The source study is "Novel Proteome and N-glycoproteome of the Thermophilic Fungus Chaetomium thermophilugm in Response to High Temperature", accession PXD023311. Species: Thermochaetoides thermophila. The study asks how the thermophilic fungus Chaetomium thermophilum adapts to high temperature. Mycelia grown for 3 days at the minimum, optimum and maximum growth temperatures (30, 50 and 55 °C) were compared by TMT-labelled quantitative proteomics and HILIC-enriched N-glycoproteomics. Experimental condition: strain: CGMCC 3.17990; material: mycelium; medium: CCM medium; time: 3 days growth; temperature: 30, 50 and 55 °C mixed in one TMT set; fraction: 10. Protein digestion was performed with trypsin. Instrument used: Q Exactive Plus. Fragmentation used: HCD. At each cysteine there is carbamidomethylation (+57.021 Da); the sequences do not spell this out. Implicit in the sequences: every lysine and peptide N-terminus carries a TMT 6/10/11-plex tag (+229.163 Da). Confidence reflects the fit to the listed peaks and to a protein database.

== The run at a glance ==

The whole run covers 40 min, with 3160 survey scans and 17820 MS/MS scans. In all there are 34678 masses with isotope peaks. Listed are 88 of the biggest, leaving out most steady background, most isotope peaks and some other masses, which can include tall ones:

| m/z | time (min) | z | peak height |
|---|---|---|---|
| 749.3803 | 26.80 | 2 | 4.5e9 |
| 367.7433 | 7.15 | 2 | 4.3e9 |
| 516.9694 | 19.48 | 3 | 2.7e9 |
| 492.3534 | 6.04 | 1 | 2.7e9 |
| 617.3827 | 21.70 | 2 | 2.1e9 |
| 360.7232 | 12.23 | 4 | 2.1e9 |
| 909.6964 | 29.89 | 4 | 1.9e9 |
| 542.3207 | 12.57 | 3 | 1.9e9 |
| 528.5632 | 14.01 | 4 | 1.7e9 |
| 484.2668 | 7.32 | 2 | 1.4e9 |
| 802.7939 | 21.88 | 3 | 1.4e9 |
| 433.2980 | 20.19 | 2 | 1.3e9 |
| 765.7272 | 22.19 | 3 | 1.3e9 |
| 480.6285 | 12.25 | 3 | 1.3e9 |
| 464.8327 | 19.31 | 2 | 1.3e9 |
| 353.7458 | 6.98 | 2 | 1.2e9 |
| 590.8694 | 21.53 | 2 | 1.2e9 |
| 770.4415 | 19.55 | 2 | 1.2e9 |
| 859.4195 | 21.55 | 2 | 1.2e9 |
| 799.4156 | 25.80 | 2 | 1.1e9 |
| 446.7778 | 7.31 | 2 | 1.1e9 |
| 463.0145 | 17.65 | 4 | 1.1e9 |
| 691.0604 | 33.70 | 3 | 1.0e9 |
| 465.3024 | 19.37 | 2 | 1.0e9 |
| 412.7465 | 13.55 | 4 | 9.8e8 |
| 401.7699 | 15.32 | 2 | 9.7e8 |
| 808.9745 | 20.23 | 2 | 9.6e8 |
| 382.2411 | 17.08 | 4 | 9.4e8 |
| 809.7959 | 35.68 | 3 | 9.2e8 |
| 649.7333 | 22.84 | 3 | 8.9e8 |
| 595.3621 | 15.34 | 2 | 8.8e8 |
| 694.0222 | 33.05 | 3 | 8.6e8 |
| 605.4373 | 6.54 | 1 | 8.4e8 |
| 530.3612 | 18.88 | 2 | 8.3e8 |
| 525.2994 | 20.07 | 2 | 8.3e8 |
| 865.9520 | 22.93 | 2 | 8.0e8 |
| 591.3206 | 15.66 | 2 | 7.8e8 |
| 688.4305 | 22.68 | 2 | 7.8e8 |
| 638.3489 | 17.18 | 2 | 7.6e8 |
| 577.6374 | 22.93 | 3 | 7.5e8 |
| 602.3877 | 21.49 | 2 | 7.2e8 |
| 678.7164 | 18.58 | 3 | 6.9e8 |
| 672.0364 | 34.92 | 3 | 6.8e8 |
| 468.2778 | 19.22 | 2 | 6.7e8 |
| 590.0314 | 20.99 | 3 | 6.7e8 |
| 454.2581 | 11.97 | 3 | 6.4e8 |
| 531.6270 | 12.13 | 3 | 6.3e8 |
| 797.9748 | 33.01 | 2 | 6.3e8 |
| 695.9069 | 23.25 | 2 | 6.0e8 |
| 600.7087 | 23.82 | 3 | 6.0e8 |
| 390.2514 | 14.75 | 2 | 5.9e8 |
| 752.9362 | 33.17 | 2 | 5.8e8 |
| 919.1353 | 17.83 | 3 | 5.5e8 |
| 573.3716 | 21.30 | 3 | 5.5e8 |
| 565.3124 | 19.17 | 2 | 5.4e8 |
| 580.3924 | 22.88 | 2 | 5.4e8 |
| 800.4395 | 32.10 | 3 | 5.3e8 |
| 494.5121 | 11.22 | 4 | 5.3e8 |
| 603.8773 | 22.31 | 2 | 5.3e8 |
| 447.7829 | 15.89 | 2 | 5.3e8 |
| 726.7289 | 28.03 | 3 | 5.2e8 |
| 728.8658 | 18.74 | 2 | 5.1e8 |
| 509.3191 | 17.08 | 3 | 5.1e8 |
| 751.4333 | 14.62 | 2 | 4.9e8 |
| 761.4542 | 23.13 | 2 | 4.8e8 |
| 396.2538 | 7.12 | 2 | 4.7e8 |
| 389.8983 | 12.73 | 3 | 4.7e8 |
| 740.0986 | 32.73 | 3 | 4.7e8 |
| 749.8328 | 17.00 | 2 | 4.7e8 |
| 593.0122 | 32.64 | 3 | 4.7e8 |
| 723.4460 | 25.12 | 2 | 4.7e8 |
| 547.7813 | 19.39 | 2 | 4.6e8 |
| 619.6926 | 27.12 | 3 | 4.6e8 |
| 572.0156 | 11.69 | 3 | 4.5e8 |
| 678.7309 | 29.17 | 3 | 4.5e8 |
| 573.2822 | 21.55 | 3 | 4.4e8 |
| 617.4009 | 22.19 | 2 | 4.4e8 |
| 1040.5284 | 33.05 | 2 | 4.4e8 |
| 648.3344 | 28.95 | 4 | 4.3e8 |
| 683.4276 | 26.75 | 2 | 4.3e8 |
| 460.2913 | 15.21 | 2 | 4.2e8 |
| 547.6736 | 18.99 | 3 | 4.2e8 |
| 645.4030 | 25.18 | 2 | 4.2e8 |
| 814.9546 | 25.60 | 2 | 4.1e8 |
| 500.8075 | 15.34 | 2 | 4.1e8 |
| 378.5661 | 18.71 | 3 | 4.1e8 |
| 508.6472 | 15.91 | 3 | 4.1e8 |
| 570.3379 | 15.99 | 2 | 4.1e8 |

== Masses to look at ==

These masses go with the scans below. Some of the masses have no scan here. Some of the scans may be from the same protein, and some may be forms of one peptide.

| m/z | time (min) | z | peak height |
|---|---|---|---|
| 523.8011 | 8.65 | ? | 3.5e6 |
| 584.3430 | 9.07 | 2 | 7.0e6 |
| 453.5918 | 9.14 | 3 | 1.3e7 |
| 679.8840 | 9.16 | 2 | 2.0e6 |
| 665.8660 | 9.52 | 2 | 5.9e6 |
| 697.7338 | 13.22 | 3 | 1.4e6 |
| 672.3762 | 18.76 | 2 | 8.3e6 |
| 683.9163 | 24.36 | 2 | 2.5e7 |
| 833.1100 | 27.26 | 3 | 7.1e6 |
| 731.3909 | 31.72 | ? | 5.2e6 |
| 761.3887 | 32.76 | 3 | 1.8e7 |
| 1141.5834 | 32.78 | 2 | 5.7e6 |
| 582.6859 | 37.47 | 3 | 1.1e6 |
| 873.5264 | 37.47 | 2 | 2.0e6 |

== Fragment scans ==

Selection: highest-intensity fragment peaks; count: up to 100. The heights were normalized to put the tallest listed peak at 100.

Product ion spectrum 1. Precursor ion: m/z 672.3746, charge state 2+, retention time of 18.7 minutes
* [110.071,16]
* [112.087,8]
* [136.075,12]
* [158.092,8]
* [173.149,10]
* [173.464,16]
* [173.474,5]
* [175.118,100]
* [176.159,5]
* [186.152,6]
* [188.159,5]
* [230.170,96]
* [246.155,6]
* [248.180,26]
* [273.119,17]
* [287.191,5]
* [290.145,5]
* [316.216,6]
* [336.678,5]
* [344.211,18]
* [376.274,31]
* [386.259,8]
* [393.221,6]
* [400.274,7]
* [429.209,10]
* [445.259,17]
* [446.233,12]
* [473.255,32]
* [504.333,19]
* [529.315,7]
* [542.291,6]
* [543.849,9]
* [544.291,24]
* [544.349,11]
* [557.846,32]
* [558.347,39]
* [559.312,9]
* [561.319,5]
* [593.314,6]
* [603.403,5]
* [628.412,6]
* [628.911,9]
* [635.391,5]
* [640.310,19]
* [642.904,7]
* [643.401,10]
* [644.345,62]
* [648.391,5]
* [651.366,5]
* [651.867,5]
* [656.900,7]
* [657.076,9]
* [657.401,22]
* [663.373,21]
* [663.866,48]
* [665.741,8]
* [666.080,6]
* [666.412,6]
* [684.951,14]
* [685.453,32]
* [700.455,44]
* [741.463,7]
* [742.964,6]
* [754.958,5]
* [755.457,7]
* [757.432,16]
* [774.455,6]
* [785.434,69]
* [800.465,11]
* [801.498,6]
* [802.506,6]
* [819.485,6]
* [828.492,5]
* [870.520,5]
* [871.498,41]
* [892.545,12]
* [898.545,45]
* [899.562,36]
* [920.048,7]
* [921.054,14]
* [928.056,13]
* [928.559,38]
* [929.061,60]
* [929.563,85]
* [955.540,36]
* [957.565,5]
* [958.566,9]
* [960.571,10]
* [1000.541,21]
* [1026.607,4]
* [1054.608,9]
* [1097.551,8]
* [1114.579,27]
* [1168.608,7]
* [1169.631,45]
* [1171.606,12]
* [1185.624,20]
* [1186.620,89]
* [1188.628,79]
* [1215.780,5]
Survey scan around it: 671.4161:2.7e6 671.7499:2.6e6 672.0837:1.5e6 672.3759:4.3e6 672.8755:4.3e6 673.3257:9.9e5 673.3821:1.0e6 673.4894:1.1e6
Matches:
1. NEAQLLGVDR, probability 0.99
Protein: C2H2-type domain-containing protein (CTHT_0050780, G0SD46, Chaetomium thermophilum)
Assignments:
m/z 112.087: imm. R-NH3
m/z 158.092: y_1-NH3+
m/z 175.118: y_1+
m/z 230.170: intact tag
m/z 273.119: y_2-NH3+
m/z 290.145: y_2+
m/z 316.216: a_1+
m/z 344.211: b_1+
m/z 429.209: y_4-NH3+
m/z 445.259: a_2+
m/z 446.233: y_4+
m/z 473.255: b_2+
m/z 542.291: y_5-NH3+
m/z 544.291: b_3+
m/z 663.373: precursor-H2O++
m/z 663.866: precursor-NH3++
m/z 785.434: b_5+
m/z 800.465: y_7+
m/z 871.498: y_8+
m/z 955.540: b_7+
m/z 1000.541: y_9+
m/z 1026.607: a_8+
m/z 1054.608: b_8+
m/z 1169.631: b_9+

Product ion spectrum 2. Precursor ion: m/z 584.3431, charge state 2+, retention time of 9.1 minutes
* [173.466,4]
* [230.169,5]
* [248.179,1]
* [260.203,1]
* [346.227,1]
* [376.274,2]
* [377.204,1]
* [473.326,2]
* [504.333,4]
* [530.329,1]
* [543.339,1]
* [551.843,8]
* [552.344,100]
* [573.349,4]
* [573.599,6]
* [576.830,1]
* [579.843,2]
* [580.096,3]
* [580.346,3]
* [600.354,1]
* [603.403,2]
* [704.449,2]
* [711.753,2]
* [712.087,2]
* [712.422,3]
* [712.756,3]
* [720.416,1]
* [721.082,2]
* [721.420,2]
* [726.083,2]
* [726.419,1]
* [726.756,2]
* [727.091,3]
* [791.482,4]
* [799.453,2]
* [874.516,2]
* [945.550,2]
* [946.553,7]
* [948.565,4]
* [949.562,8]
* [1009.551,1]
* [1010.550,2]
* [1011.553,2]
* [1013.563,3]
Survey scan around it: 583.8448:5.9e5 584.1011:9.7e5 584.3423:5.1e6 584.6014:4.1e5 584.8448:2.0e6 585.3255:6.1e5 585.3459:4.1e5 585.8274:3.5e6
Matches:
1. M(+15.99)STVGAK, probability 0.80
2. M(+15.99)STGAVK, probability 0.10
More than one sequence is compatible with the scan.
Protein: Transcriptional activator HAP2 (CTHT_0003560, G0RZN2, Chaetomium thermophilum), if the peptide is right
Assignments under the best match:
m/z 230.169: intact tag
m/z 376.274: y_1+
m/z 377.204: b_1+
m/z 504.333: y_3+
m/z 552.344: precursor-CH4SO++
m/z 600.354: b_4-CH4SO+
m/z 603.403: y_4+
m/z 704.449: y_5+
m/z 791.482: y_6+

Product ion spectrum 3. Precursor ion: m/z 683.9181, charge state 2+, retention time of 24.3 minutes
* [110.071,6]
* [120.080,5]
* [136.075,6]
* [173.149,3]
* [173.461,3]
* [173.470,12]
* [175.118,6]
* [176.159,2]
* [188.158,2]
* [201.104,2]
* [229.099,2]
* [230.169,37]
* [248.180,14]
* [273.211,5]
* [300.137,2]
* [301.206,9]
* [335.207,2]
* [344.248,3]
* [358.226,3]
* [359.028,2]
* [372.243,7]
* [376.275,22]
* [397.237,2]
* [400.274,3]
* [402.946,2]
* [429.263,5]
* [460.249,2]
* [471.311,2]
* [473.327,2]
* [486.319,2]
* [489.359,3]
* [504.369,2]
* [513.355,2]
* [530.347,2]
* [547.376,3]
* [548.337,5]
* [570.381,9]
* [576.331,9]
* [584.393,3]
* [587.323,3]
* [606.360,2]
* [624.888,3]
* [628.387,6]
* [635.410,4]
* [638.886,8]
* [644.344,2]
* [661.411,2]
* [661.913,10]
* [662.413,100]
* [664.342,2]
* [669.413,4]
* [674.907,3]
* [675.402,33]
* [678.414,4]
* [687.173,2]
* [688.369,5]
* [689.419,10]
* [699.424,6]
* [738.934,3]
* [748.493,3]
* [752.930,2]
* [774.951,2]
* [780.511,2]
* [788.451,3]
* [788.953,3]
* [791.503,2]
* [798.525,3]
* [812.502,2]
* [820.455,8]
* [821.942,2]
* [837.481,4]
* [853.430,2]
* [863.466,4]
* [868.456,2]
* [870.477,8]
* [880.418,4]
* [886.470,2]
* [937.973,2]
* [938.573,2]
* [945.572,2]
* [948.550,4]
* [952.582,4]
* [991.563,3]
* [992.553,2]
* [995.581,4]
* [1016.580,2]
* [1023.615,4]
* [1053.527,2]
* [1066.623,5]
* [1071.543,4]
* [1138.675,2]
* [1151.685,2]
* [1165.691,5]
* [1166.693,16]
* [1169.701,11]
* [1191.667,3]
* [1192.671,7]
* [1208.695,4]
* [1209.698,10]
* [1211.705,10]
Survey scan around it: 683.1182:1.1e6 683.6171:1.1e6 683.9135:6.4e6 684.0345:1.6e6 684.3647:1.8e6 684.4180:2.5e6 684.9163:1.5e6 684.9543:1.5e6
Matches: no confident match

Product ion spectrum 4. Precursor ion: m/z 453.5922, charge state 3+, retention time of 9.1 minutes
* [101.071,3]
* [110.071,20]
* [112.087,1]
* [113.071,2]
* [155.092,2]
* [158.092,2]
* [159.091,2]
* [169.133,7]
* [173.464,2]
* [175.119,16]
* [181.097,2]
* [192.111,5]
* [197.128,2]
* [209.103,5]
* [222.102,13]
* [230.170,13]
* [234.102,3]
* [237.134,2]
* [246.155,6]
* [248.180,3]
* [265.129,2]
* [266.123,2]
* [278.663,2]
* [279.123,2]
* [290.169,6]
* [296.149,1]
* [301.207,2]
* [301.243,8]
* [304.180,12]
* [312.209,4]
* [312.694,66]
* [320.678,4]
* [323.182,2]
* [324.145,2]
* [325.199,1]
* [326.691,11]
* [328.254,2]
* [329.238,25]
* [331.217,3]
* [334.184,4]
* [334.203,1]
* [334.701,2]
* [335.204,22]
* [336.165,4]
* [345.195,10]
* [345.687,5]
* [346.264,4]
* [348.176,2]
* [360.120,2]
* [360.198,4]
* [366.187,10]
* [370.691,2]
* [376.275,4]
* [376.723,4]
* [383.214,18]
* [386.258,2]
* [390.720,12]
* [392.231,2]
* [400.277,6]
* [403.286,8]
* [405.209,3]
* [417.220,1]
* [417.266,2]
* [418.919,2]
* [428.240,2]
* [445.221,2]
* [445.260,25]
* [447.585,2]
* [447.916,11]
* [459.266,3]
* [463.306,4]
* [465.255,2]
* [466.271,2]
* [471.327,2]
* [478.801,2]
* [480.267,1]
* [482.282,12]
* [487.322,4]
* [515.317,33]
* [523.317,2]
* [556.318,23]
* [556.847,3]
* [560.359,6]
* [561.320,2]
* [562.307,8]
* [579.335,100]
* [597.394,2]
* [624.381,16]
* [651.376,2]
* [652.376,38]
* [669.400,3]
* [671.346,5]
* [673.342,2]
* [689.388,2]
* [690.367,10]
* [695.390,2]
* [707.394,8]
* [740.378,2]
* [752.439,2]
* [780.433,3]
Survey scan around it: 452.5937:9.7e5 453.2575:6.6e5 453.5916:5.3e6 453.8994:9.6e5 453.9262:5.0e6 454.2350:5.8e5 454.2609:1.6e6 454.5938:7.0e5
Matches:
1. VWHQPVHAR, probability 0.99
Protein: Squalene synthase (CTHT_0047830, G0SAU6, Chaetomium thermophilum)
Assignments:
m/z 101.071: imm. Q
m/z 110.071: imm. H
m/z 112.087: imm. R-NH3
m/z 158.092: y_1-NH3+
m/z 159.091: imm. W
m/z 169.133: int(PV-CO)
m/z 175.119: y_1+
m/z 192.111: y_3++
m/z 197.128: int(PV)
m/z 209.103: int(HA)
m/z 230.170: intact tag
m/z 237.134: int(VH)
m/z 246.155: y_2+
m/z 266.123: int(HQ)
m/z 290.169: y_5++
m/z 296.149: int(WH-CO)
m/z 301.243: a_1+
m/z 324.145: int(WH)
m/z 326.691: b_3++
m/z 329.238: b_1+
m/z 334.184: int(PVH)
m/z 345.687: y_6-NH3++
m/z 366.187: y_3-NH3+
m/z 383.214: y_3+
m/z 390.720: b_4++
m/z 447.585: precursor-H2O+++
m/z 447.916: precursor-NH3+++
m/z 465.255: y_4-NH3+
m/z 480.267: b_6-NH3++
m/z 482.282: y_4+
m/z 487.322: a_2+
m/z 515.317: b_2+
m/z 562.307: y_5-NH3+
m/z 579.335: y_5+
m/z 624.381: a_3+
m/z 652.376: b_3+
m/z 690.367: y_6-NH3+
m/z 707.394: y_6+
m/z 752.439: a_4+
m/z 780.433: b_4+

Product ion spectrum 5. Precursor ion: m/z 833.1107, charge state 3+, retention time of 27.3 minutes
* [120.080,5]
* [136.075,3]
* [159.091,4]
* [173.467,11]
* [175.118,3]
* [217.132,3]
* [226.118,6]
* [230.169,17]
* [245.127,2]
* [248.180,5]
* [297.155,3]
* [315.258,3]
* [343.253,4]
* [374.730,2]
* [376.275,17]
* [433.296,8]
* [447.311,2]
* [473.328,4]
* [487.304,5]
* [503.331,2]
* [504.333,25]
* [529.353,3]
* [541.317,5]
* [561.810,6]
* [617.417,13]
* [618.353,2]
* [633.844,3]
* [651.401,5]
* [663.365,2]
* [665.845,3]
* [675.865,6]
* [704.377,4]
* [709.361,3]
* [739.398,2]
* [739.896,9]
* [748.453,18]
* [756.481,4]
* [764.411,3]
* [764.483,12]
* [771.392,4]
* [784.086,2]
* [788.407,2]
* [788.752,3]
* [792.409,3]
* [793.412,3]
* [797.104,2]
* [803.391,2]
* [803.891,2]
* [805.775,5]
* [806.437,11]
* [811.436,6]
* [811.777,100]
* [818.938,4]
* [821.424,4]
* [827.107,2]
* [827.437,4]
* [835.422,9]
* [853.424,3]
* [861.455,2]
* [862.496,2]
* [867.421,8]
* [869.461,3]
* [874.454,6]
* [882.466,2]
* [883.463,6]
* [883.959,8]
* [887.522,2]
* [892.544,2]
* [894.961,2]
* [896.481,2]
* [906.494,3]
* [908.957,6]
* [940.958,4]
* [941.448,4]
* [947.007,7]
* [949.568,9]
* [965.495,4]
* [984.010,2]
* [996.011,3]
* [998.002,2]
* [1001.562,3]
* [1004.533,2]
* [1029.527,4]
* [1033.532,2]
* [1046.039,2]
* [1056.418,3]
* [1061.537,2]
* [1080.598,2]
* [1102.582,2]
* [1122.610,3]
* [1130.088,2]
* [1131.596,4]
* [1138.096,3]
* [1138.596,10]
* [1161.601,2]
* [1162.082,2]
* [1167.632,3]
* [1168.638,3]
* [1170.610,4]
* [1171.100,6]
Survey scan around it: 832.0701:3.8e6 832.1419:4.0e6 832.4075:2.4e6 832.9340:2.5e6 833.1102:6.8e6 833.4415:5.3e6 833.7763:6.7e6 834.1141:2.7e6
Matches:
1. LM(+15.99)DRPELTESMGQFLQK, probability 0.99
Protein: Squalene synthase (CTHT_0047830, G0SAU6, Chaetomium thermophilum)
Assignments:
m/z 120.080: imm. F
m/z 230.169: intact tag
m/z 315.258: a_1+
m/z 343.253: b_1+
m/z 376.275: y_1+
m/z 487.304: y_2-NH3+
m/z 504.333: y_2+
m/z 541.317: b_3-CH4SO+
m/z 617.417: y_3+
m/z 665.845: b_9++
m/z 709.361: b_10++
m/z 764.483: y_4+
m/z 803.391: b_12++
m/z 803.891: b_12++ 13C
m/z 811.777: precursor-CH4SO+++
m/z 827.107: precursor-H2O+++
m/z 827.437: precursor-NH3+++
m/z 867.421: b_13++
m/z 892.544: y_5+
m/z 940.958: b_14++
m/z 947.007: y_14++
m/z 949.568: y_6+
m/z 996.011: y_15-NH3++
m/z 1061.537: b_16++
m/z 1080.598: y_7+
m/z 1167.632: y_8+
m/z 1168.638: y_8+ 13C

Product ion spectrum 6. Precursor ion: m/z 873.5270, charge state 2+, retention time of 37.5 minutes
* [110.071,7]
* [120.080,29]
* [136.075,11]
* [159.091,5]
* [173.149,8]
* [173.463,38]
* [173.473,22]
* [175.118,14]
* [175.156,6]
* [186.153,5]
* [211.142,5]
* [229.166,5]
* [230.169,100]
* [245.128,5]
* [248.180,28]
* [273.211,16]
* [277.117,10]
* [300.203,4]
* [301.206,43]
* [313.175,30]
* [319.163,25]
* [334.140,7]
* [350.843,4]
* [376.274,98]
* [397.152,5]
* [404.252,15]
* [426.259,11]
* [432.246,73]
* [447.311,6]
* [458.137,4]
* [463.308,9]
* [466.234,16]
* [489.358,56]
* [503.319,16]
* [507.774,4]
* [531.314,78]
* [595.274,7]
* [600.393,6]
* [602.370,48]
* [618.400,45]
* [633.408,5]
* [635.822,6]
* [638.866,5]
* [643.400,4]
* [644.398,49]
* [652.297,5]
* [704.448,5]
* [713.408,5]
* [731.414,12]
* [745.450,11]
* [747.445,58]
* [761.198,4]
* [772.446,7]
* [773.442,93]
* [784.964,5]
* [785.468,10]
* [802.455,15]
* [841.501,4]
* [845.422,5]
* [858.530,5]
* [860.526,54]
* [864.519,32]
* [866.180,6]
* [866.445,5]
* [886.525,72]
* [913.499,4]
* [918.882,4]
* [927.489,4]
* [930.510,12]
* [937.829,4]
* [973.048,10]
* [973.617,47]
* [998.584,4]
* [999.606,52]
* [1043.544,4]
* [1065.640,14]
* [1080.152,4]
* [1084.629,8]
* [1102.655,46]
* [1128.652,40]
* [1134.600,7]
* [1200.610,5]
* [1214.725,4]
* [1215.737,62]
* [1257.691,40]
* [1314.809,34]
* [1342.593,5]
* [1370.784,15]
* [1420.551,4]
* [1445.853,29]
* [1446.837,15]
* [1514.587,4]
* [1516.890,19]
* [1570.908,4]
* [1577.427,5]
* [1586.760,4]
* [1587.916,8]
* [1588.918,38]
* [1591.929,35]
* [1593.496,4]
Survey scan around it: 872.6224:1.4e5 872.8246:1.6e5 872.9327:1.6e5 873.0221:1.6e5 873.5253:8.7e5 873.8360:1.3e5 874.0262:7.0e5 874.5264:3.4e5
Matches:
1. AMVLELLEELK, probability 0.99
Protein: Importin N-terminal domain-containing protein (CTHT_0048410, G0SB02, Chaetomium thermophilum)
Assignments:
m/z 230.169: intact tag
m/z 273.211: a_1+
m/z 301.206: b_1+
m/z 376.274: y_1+
m/z 404.252: a_2+
m/z 432.246: b_2+
m/z 489.358: y_2+
m/z 503.319: a_3+
m/z 531.314: b_3+
m/z 600.393: y_3-H2O+
m/z 618.400: y_3+
m/z 644.398: b_4+
m/z 745.450: a_5+
m/z 747.445: y_4+
m/z 773.442: b_5+
m/z 858.530: a_6+
m/z 860.526: y_5+
m/z 864.519: precursor-H2O++
m/z 886.525: b_6+
m/z 973.617: y_6+
m/z 999.606: b_7+
m/z 1102.655: y_7+
m/z 1128.652: b_8+
m/z 1215.737: y_8+
m/z 1257.691: b_9+
m/z 1314.809: y_9+
m/z 1370.784: b_10+
m/z 1445.853: y_10+

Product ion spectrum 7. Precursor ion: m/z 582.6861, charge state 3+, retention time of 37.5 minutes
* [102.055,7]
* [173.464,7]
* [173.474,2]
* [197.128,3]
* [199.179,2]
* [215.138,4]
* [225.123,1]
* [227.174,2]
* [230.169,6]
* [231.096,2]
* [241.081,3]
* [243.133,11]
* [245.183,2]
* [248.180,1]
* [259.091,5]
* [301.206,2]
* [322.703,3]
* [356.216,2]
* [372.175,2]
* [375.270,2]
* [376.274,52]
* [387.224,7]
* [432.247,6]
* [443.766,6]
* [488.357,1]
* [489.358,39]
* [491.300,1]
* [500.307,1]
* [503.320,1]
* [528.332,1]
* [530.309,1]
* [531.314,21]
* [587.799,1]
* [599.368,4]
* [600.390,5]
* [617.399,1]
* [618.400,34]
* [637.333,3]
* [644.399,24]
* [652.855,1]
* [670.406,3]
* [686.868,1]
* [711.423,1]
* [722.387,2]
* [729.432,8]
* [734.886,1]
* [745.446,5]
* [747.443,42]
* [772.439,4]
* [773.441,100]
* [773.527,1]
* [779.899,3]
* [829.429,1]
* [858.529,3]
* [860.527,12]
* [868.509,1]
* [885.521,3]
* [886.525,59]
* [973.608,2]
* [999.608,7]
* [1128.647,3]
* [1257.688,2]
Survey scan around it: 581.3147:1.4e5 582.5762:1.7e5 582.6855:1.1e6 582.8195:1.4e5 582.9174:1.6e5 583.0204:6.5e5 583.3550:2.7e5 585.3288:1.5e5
Same neutral mass as scan 6, in a different charge state and at about the same time. Recurring here: that scan's b_8+, b_9+, y_1+, y_2+, y_3+, y_4+, y_5+ and y_6+.
Matches:
1. AMVLELLEELK, probability 0.99
Protein: Importin N-terminal domain-containing protein (CTHT_0048410, G0SB02, Chaetomium thermophilum)
Assignments:
m/z 102.055: imm. E
m/z 199.179: int(LL-CO)
m/z 215.138: int(LE-CO)
m/z 225.123: int(LE-H2O)
m/z 227.174: int(LL)
m/z 230.169: intact tag
m/z 231.096: int(EE-CO)
m/z 241.081: int(EE-H2O)
m/z 243.133: int(LE)
m/z 245.183: y_2++
m/z 259.091: int(EE)
m/z 301.206: b_1+
m/z 356.216: int(LEL)
m/z 372.175: int(LEE)
m/z 376.274: y_1+
m/z 432.247: b_2+
m/z 489.358: y_2+
m/z 503.320: a_3+
m/z 531.314: b_3+
m/z 599.368: y_8-H2O++
m/z 600.390: y_3-H2O+
m/z 618.400: y_3+
m/z 644.399: b_4+
m/z 729.432: y_4-H2O+
m/z 745.446: a_5+
m/z 747.443: y_4+
m/z 773.441: b_5+
m/z 858.529: a_6+
m/z 860.527: y_5+
m/z 868.509: b_6-H2O+
m/z 886.525: b_6+
m/z 973.608: y_6+
m/z 999.608: b_7+
m/z 1128.647: b_8+
m/z 1257.688: b_9+

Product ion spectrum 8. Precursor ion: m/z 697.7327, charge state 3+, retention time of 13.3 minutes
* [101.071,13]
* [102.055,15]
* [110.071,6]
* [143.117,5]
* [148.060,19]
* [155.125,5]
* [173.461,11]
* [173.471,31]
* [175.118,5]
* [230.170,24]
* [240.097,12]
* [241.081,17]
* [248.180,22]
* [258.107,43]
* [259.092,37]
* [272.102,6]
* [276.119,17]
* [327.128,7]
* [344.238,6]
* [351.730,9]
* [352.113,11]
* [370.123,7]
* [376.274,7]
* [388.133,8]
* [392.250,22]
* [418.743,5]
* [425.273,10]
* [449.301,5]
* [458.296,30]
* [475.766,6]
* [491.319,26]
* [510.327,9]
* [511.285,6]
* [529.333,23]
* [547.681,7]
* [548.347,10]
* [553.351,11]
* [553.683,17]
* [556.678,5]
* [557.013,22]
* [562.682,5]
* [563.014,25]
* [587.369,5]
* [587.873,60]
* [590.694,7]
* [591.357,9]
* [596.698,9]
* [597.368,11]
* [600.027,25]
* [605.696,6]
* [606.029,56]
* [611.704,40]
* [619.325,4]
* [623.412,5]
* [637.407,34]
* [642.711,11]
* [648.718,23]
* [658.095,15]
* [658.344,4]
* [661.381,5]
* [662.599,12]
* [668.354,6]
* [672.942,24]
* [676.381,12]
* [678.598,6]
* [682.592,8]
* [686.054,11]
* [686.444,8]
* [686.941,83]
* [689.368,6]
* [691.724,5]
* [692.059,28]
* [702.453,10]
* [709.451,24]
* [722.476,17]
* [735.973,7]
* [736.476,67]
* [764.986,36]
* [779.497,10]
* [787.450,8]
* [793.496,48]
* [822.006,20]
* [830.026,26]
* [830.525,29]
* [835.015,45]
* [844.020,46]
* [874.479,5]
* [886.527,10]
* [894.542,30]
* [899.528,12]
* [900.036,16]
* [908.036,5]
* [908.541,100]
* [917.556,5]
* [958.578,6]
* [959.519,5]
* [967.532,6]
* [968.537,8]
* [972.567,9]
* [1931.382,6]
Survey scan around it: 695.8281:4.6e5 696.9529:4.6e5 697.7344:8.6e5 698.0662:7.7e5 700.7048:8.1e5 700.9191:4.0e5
Matches:
1. KDKDVVVGGTEQE, probability 0.99
Protein: histone acetyltransferase (CTHT_0016440, G0S295, Chaetomium thermophilum)
Assignments:
m/z 101.071: imm. Q
m/z 102.055: imm. E
m/z 148.060: y_1+
m/z 230.170: intact tag
m/z 258.107: y_2-H2O+
m/z 259.092: y_2-NH3+
m/z 276.119: y_2+
m/z 351.730: b_2++
m/z 388.133: y_3-NH3+
m/z 587.873: b_4++
m/z 637.407: b_5++
m/z 686.941: b_6++
m/z 691.724: precursor-H2O+++
m/z 692.059: precursor-NH3+++
m/z 702.453: b_2+
m/z 736.476: b_7++
m/z 764.986: b_8++
m/z 793.496: b_9++
m/z 835.015: b_10-H2O++
m/z 844.020: b_10++
m/z 899.528: b_11-H2O++
m/z 900.036: b_11-NH3++
m/z 908.541: b_11++
m/z 972.567: b_12++

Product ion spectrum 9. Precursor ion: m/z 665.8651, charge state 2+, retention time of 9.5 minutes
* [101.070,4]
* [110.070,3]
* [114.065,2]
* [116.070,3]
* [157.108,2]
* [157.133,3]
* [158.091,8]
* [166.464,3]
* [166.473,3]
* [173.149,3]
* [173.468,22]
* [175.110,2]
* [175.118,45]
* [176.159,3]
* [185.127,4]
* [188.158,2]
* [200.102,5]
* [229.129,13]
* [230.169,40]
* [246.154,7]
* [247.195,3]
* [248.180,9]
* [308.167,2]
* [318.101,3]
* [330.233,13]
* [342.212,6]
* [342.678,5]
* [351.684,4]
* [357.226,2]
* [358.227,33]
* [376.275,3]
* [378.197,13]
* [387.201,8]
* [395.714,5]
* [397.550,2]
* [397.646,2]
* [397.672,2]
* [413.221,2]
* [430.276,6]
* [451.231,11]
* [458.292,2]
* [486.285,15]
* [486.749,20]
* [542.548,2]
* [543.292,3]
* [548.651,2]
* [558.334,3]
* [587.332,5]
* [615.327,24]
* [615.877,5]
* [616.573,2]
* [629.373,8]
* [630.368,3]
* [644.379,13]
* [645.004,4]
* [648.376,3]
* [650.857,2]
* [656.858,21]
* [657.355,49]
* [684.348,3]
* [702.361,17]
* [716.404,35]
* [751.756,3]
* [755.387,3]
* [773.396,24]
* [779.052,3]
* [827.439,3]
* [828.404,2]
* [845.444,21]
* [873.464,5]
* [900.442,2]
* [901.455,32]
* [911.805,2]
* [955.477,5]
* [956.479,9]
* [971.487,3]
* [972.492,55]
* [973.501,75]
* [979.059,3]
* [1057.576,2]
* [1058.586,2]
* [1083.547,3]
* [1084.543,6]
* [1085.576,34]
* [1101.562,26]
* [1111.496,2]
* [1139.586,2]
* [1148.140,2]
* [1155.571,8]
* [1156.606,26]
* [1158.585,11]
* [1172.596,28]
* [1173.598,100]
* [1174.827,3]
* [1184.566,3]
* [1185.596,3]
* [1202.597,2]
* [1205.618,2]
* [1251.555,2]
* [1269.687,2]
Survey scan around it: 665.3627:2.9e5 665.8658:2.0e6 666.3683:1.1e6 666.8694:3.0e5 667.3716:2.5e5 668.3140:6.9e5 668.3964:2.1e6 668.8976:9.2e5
Matches:
1. QQESAQALAR, probability 0.99
Protein: C2H2-type domain-containing protein (CTHT_0050780, G0SD46, Chaetomium thermophilum)
Assignments:
m/z 101.070: imm. Q
m/z 157.108: y_1-H2O+
m/z 157.133: int(AL-CO)
m/z 158.091: y_1-NH3+
m/z 175.118: y_1+
m/z 185.127: int(AL)
m/z 200.102: int(AQ)
m/z 229.129: y_2-NH3+
m/z 230.169: intact tag
m/z 246.154: y_2+
m/z 330.233: a_1+
m/z 342.212: y_3-NH3+
m/z 358.227: b_1+
m/z 430.276: y_4+
m/z 458.292: a_2+
m/z 486.285: b_2+
m/z 558.334: y_5+
m/z 587.332: a_3+
m/z 615.327: b_3+
m/z 629.373: y_6+
m/z 656.858: precursor-H2O++
m/z 657.355: precursor-NH3++
m/z 684.348: b_4-H2O+
m/z 702.361: b_4+
m/z 716.404: y_7+
m/z 755.387: b_5-H2O+
m/z 773.396: b_5+
m/z 827.439: y_8-H2O+
m/z 845.444: y_8+
m/z 873.464: a_6+
m/z 901.455: b_6+
m/z 956.479: y_9-NH3+
m/z 972.492: b_7+
m/z 973.501: y_9+
m/z 1057.576: a_8+
m/z 1058.586: a_8+ 13C
m/z 1085.576: b_8+
m/z 1139.586: b_9-NH3+
m/z 1156.606: b_9+

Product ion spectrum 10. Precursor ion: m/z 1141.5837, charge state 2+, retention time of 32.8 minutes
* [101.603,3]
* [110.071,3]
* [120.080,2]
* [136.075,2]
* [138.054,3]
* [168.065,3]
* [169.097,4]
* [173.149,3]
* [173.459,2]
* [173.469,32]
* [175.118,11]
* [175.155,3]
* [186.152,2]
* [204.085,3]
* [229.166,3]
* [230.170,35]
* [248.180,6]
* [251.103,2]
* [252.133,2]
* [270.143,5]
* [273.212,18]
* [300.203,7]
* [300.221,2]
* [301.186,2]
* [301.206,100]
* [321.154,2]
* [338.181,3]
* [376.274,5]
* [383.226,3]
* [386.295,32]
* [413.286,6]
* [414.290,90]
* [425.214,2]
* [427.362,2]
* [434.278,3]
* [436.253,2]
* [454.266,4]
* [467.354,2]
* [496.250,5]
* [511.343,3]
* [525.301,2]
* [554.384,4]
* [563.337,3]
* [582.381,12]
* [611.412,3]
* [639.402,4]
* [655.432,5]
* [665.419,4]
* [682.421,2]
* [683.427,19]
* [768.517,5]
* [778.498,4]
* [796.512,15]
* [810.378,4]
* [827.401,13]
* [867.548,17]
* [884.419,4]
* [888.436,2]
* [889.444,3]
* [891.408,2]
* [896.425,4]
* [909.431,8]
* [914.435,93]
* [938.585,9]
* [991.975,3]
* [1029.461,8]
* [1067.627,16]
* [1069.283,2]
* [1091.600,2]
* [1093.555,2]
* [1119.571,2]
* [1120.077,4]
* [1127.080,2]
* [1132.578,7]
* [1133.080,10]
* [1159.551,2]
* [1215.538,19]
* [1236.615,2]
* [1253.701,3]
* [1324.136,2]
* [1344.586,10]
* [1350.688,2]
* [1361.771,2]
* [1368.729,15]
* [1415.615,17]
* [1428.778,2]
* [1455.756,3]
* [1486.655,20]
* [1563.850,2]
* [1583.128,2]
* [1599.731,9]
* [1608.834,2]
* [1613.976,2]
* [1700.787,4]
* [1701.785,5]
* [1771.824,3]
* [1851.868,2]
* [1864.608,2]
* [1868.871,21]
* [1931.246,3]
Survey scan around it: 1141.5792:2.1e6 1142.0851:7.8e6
Matches:
1. ALPATLAAEWDSPSFASYR, probability 0.99
Protein: Enolase-phosphatase E1 (UTR4, G0S509, Chaetomium thermophilum)
Assignments:
m/z 120.080: imm. F
m/z 136.075: imm. Y
m/z 169.097: int(PA)
m/z 175.118: y_1+
m/z 230.170: intact tag
m/z 251.103: int(SY)
m/z 252.133: int(PAT-H2O)
m/z 270.143: int(PAT)
m/z 273.212: a_1+
m/z 301.206: b_1+
m/z 321.154: y_2-NH3+
m/z 338.181: y_2+
m/z 383.226: int(LPAT)
m/z 386.295: a_2+
m/z 414.290: b_2+
m/z 425.214: y_3+
m/z 454.266: int(PATLA)
m/z 496.250: y_4+
m/z 511.343: b_3+
m/z 525.301: int(PATLAA)
m/z 554.384: a_4+
m/z 582.381: b_4+
m/z 655.432: a_5+
m/z 665.419: b_5-H2O+
m/z 683.427: b_5+
m/z 768.517: a_6+
m/z 778.498: b_6-H2O+
m/z 796.512: b_6+
m/z 810.378: y_7-NH3+
m/z 827.401: y_7+
m/z 867.548: b_7+
m/z 896.425: y_8-H2O+
m/z 914.435: y_8+
m/z 938.585: b_8+
m/z 1029.461: y_9+
m/z 1067.627: b_9+
m/z 1132.578: precursor-H2O++
m/z 1133.080: precursor-NH3++
m/z 1215.538: y_10+
m/z 1253.701: b_10+
m/z 1344.586: y_11+
m/z 1368.729: b_11+
m/z 1415.615: y_12+
m/z 1455.756: b_12+
m/z 1486.655: y_13+
m/z 1599.731: y_14+
m/z 1700.787: y_15+
m/z 1701.785: y_15+ 13C
m/z 1771.824: y_16+
m/z 1868.871: y_17+

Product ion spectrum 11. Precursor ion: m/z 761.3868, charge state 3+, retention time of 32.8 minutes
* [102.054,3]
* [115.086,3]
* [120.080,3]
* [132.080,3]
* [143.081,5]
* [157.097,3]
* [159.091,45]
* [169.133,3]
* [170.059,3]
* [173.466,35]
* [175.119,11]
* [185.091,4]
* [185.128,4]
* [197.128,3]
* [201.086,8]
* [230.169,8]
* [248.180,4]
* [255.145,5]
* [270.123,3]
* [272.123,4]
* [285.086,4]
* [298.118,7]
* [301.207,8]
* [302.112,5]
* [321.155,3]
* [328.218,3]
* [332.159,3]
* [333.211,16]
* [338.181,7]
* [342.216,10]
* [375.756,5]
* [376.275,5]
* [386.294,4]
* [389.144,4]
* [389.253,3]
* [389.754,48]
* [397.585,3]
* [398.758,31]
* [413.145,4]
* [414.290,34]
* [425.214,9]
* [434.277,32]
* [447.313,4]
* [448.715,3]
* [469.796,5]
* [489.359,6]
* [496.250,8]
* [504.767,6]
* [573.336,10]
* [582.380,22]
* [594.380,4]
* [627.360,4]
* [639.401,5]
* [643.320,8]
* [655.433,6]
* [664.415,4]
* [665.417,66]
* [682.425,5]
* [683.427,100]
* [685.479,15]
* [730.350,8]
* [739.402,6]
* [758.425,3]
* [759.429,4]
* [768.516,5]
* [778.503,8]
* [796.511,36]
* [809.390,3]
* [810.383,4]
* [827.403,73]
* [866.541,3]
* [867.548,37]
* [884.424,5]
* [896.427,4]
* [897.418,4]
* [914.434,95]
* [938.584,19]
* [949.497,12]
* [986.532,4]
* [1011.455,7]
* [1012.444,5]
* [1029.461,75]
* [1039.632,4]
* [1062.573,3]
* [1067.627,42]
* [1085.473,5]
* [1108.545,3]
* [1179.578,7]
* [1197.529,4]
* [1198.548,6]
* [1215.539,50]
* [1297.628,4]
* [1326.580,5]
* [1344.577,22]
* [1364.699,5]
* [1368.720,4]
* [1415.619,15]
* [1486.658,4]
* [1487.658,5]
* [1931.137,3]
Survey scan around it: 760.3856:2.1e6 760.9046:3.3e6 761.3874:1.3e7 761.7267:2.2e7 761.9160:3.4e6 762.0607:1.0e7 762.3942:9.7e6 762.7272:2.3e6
Same neutral mass as scan 10, at another charge and at about the same time. Shared peaks include that scan's y_4+, y_7+, y_8+, y_9+, y_10+, y_11+, y_12+ and y_13+.
Matches:
1. ALPATLAAEWDSPSFASYR, probability 0.90
Protein: Enolase-phosphatase E1 (UTR4, G0S509, Chaetomium thermophilum)
Assignments:
m/z 102.054: imm. E
m/z 115.086: int(AA-CO)
m/z 120.080: imm. F
m/z 143.081: int(AA)
m/z 157.097: int(SP-CO)
m/z 159.091: imm. W
m/z 175.119: y_1+
m/z 185.091: int(SP)
m/z 185.128: int(LA)
m/z 201.086: int(AE)
m/z 230.169: intact tag
m/z 272.123: int(AAE)
m/z 301.207: b_1+
m/z 302.112: int(WD)
m/z 321.155: y_2-NH3+
m/z 332.159: int(PSF)
m/z 338.181: y_2+
m/z 386.294: a_2+
m/z 389.144: int(WDS)
m/z 414.290: b_2+
m/z 425.214: y_3+
m/z 448.715: y_8-H2O++
m/z 496.250: y_4+
m/z 582.380: b_4+
m/z 643.320: y_5+
m/z 655.433: a_5+
m/z 665.417: b_5-H2O+
m/z 683.427: b_5+
m/z 730.350: y_6+
m/z 768.516: a_6+
m/z 778.503: b_6-H2O+
m/z 796.511: b_6+
m/z 809.390: y_7-H2O+
m/z 810.383: y_7-NH3+
m/z 827.403: y_7+
m/z 867.548: b_7+
m/z 896.427: y_8-H2O+
m/z 914.434: y_8+
m/z 938.584: b_8+
m/z 1011.455: y_9-H2O+
m/z 1012.444: y_9-NH3+
m/z 1029.461: y_9+
m/z 1039.632: a_9+
m/z 1067.627: b_9+
m/z 1197.529: y_10-H2O+
m/z 1215.539: y_10+
m/z 1326.580: y_11-H2O+
m/z 1344.577: y_11+
m/z 1368.720: b_11+
m/z 1415.619: y_12+
m/z 1486.658: y_13+
m/z 1487.658: y_13+ 13C

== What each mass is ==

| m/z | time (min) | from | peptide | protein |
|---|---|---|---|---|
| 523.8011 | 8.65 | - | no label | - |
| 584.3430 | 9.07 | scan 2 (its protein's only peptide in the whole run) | M(+15.99)STVGAK (uncertain) | Transcriptional activator HAP2 (G0RZN2), if the peptide is right (rests on one peptide) |
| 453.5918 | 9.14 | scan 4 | VWHQPVHAR | Squalene synthase (G0SAU6) |
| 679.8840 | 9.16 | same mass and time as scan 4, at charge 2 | VWHQPVHAR | Squalene synthase (G0SAU6) |
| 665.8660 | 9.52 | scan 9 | QQESAQALAR | C2H2-type domain-containing protein (G0SD46) |
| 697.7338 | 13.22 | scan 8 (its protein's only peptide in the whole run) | KDKDVVVGGTEQE | histone acetyltransferase (G0S295) (rests on one peptide) |
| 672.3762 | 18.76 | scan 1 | NEAQLLGVDR | C2H2-type domain-containing protein (G0SD46) |
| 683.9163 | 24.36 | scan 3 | no label | - |
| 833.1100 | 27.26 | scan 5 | LM(+15.99)DRPELTESMGQFLQK | Squalene synthase (G0SAU6) |
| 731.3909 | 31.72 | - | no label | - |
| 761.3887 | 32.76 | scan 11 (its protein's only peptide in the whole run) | ALPATLAAEWDSPSFASYR | UTR4 (rests on one peptide) |
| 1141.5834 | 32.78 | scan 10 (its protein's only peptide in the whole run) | ALPATLAAEWDSPSFASYR | UTR4 (rests on one peptide) |
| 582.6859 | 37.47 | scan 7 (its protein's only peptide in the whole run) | AMVLELLEELK | Importin N-terminal domain-containing protein (G0SB02) (rests on one peptide) |
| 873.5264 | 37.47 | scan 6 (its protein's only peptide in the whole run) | AMVLELLEELK | Importin N-terminal domain-containing protein (G0SB02) (rests on one peptide) |

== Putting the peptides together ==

- Scans 1 and 9: 2 peptides of C2H2-type domain-containing protein (CTHT_0050780, G0SD46, Chaetomium thermophilum). These scans cover residues 267-276 and 729-738 of its 818 residues.
- Scans 4 and 5: 2 peptides of Squalene synthase (CTHT_0047830, G0SAU6, Chaetomium thermophilum). These scans cover residues 25-33 and 207-223 of its 431 residues.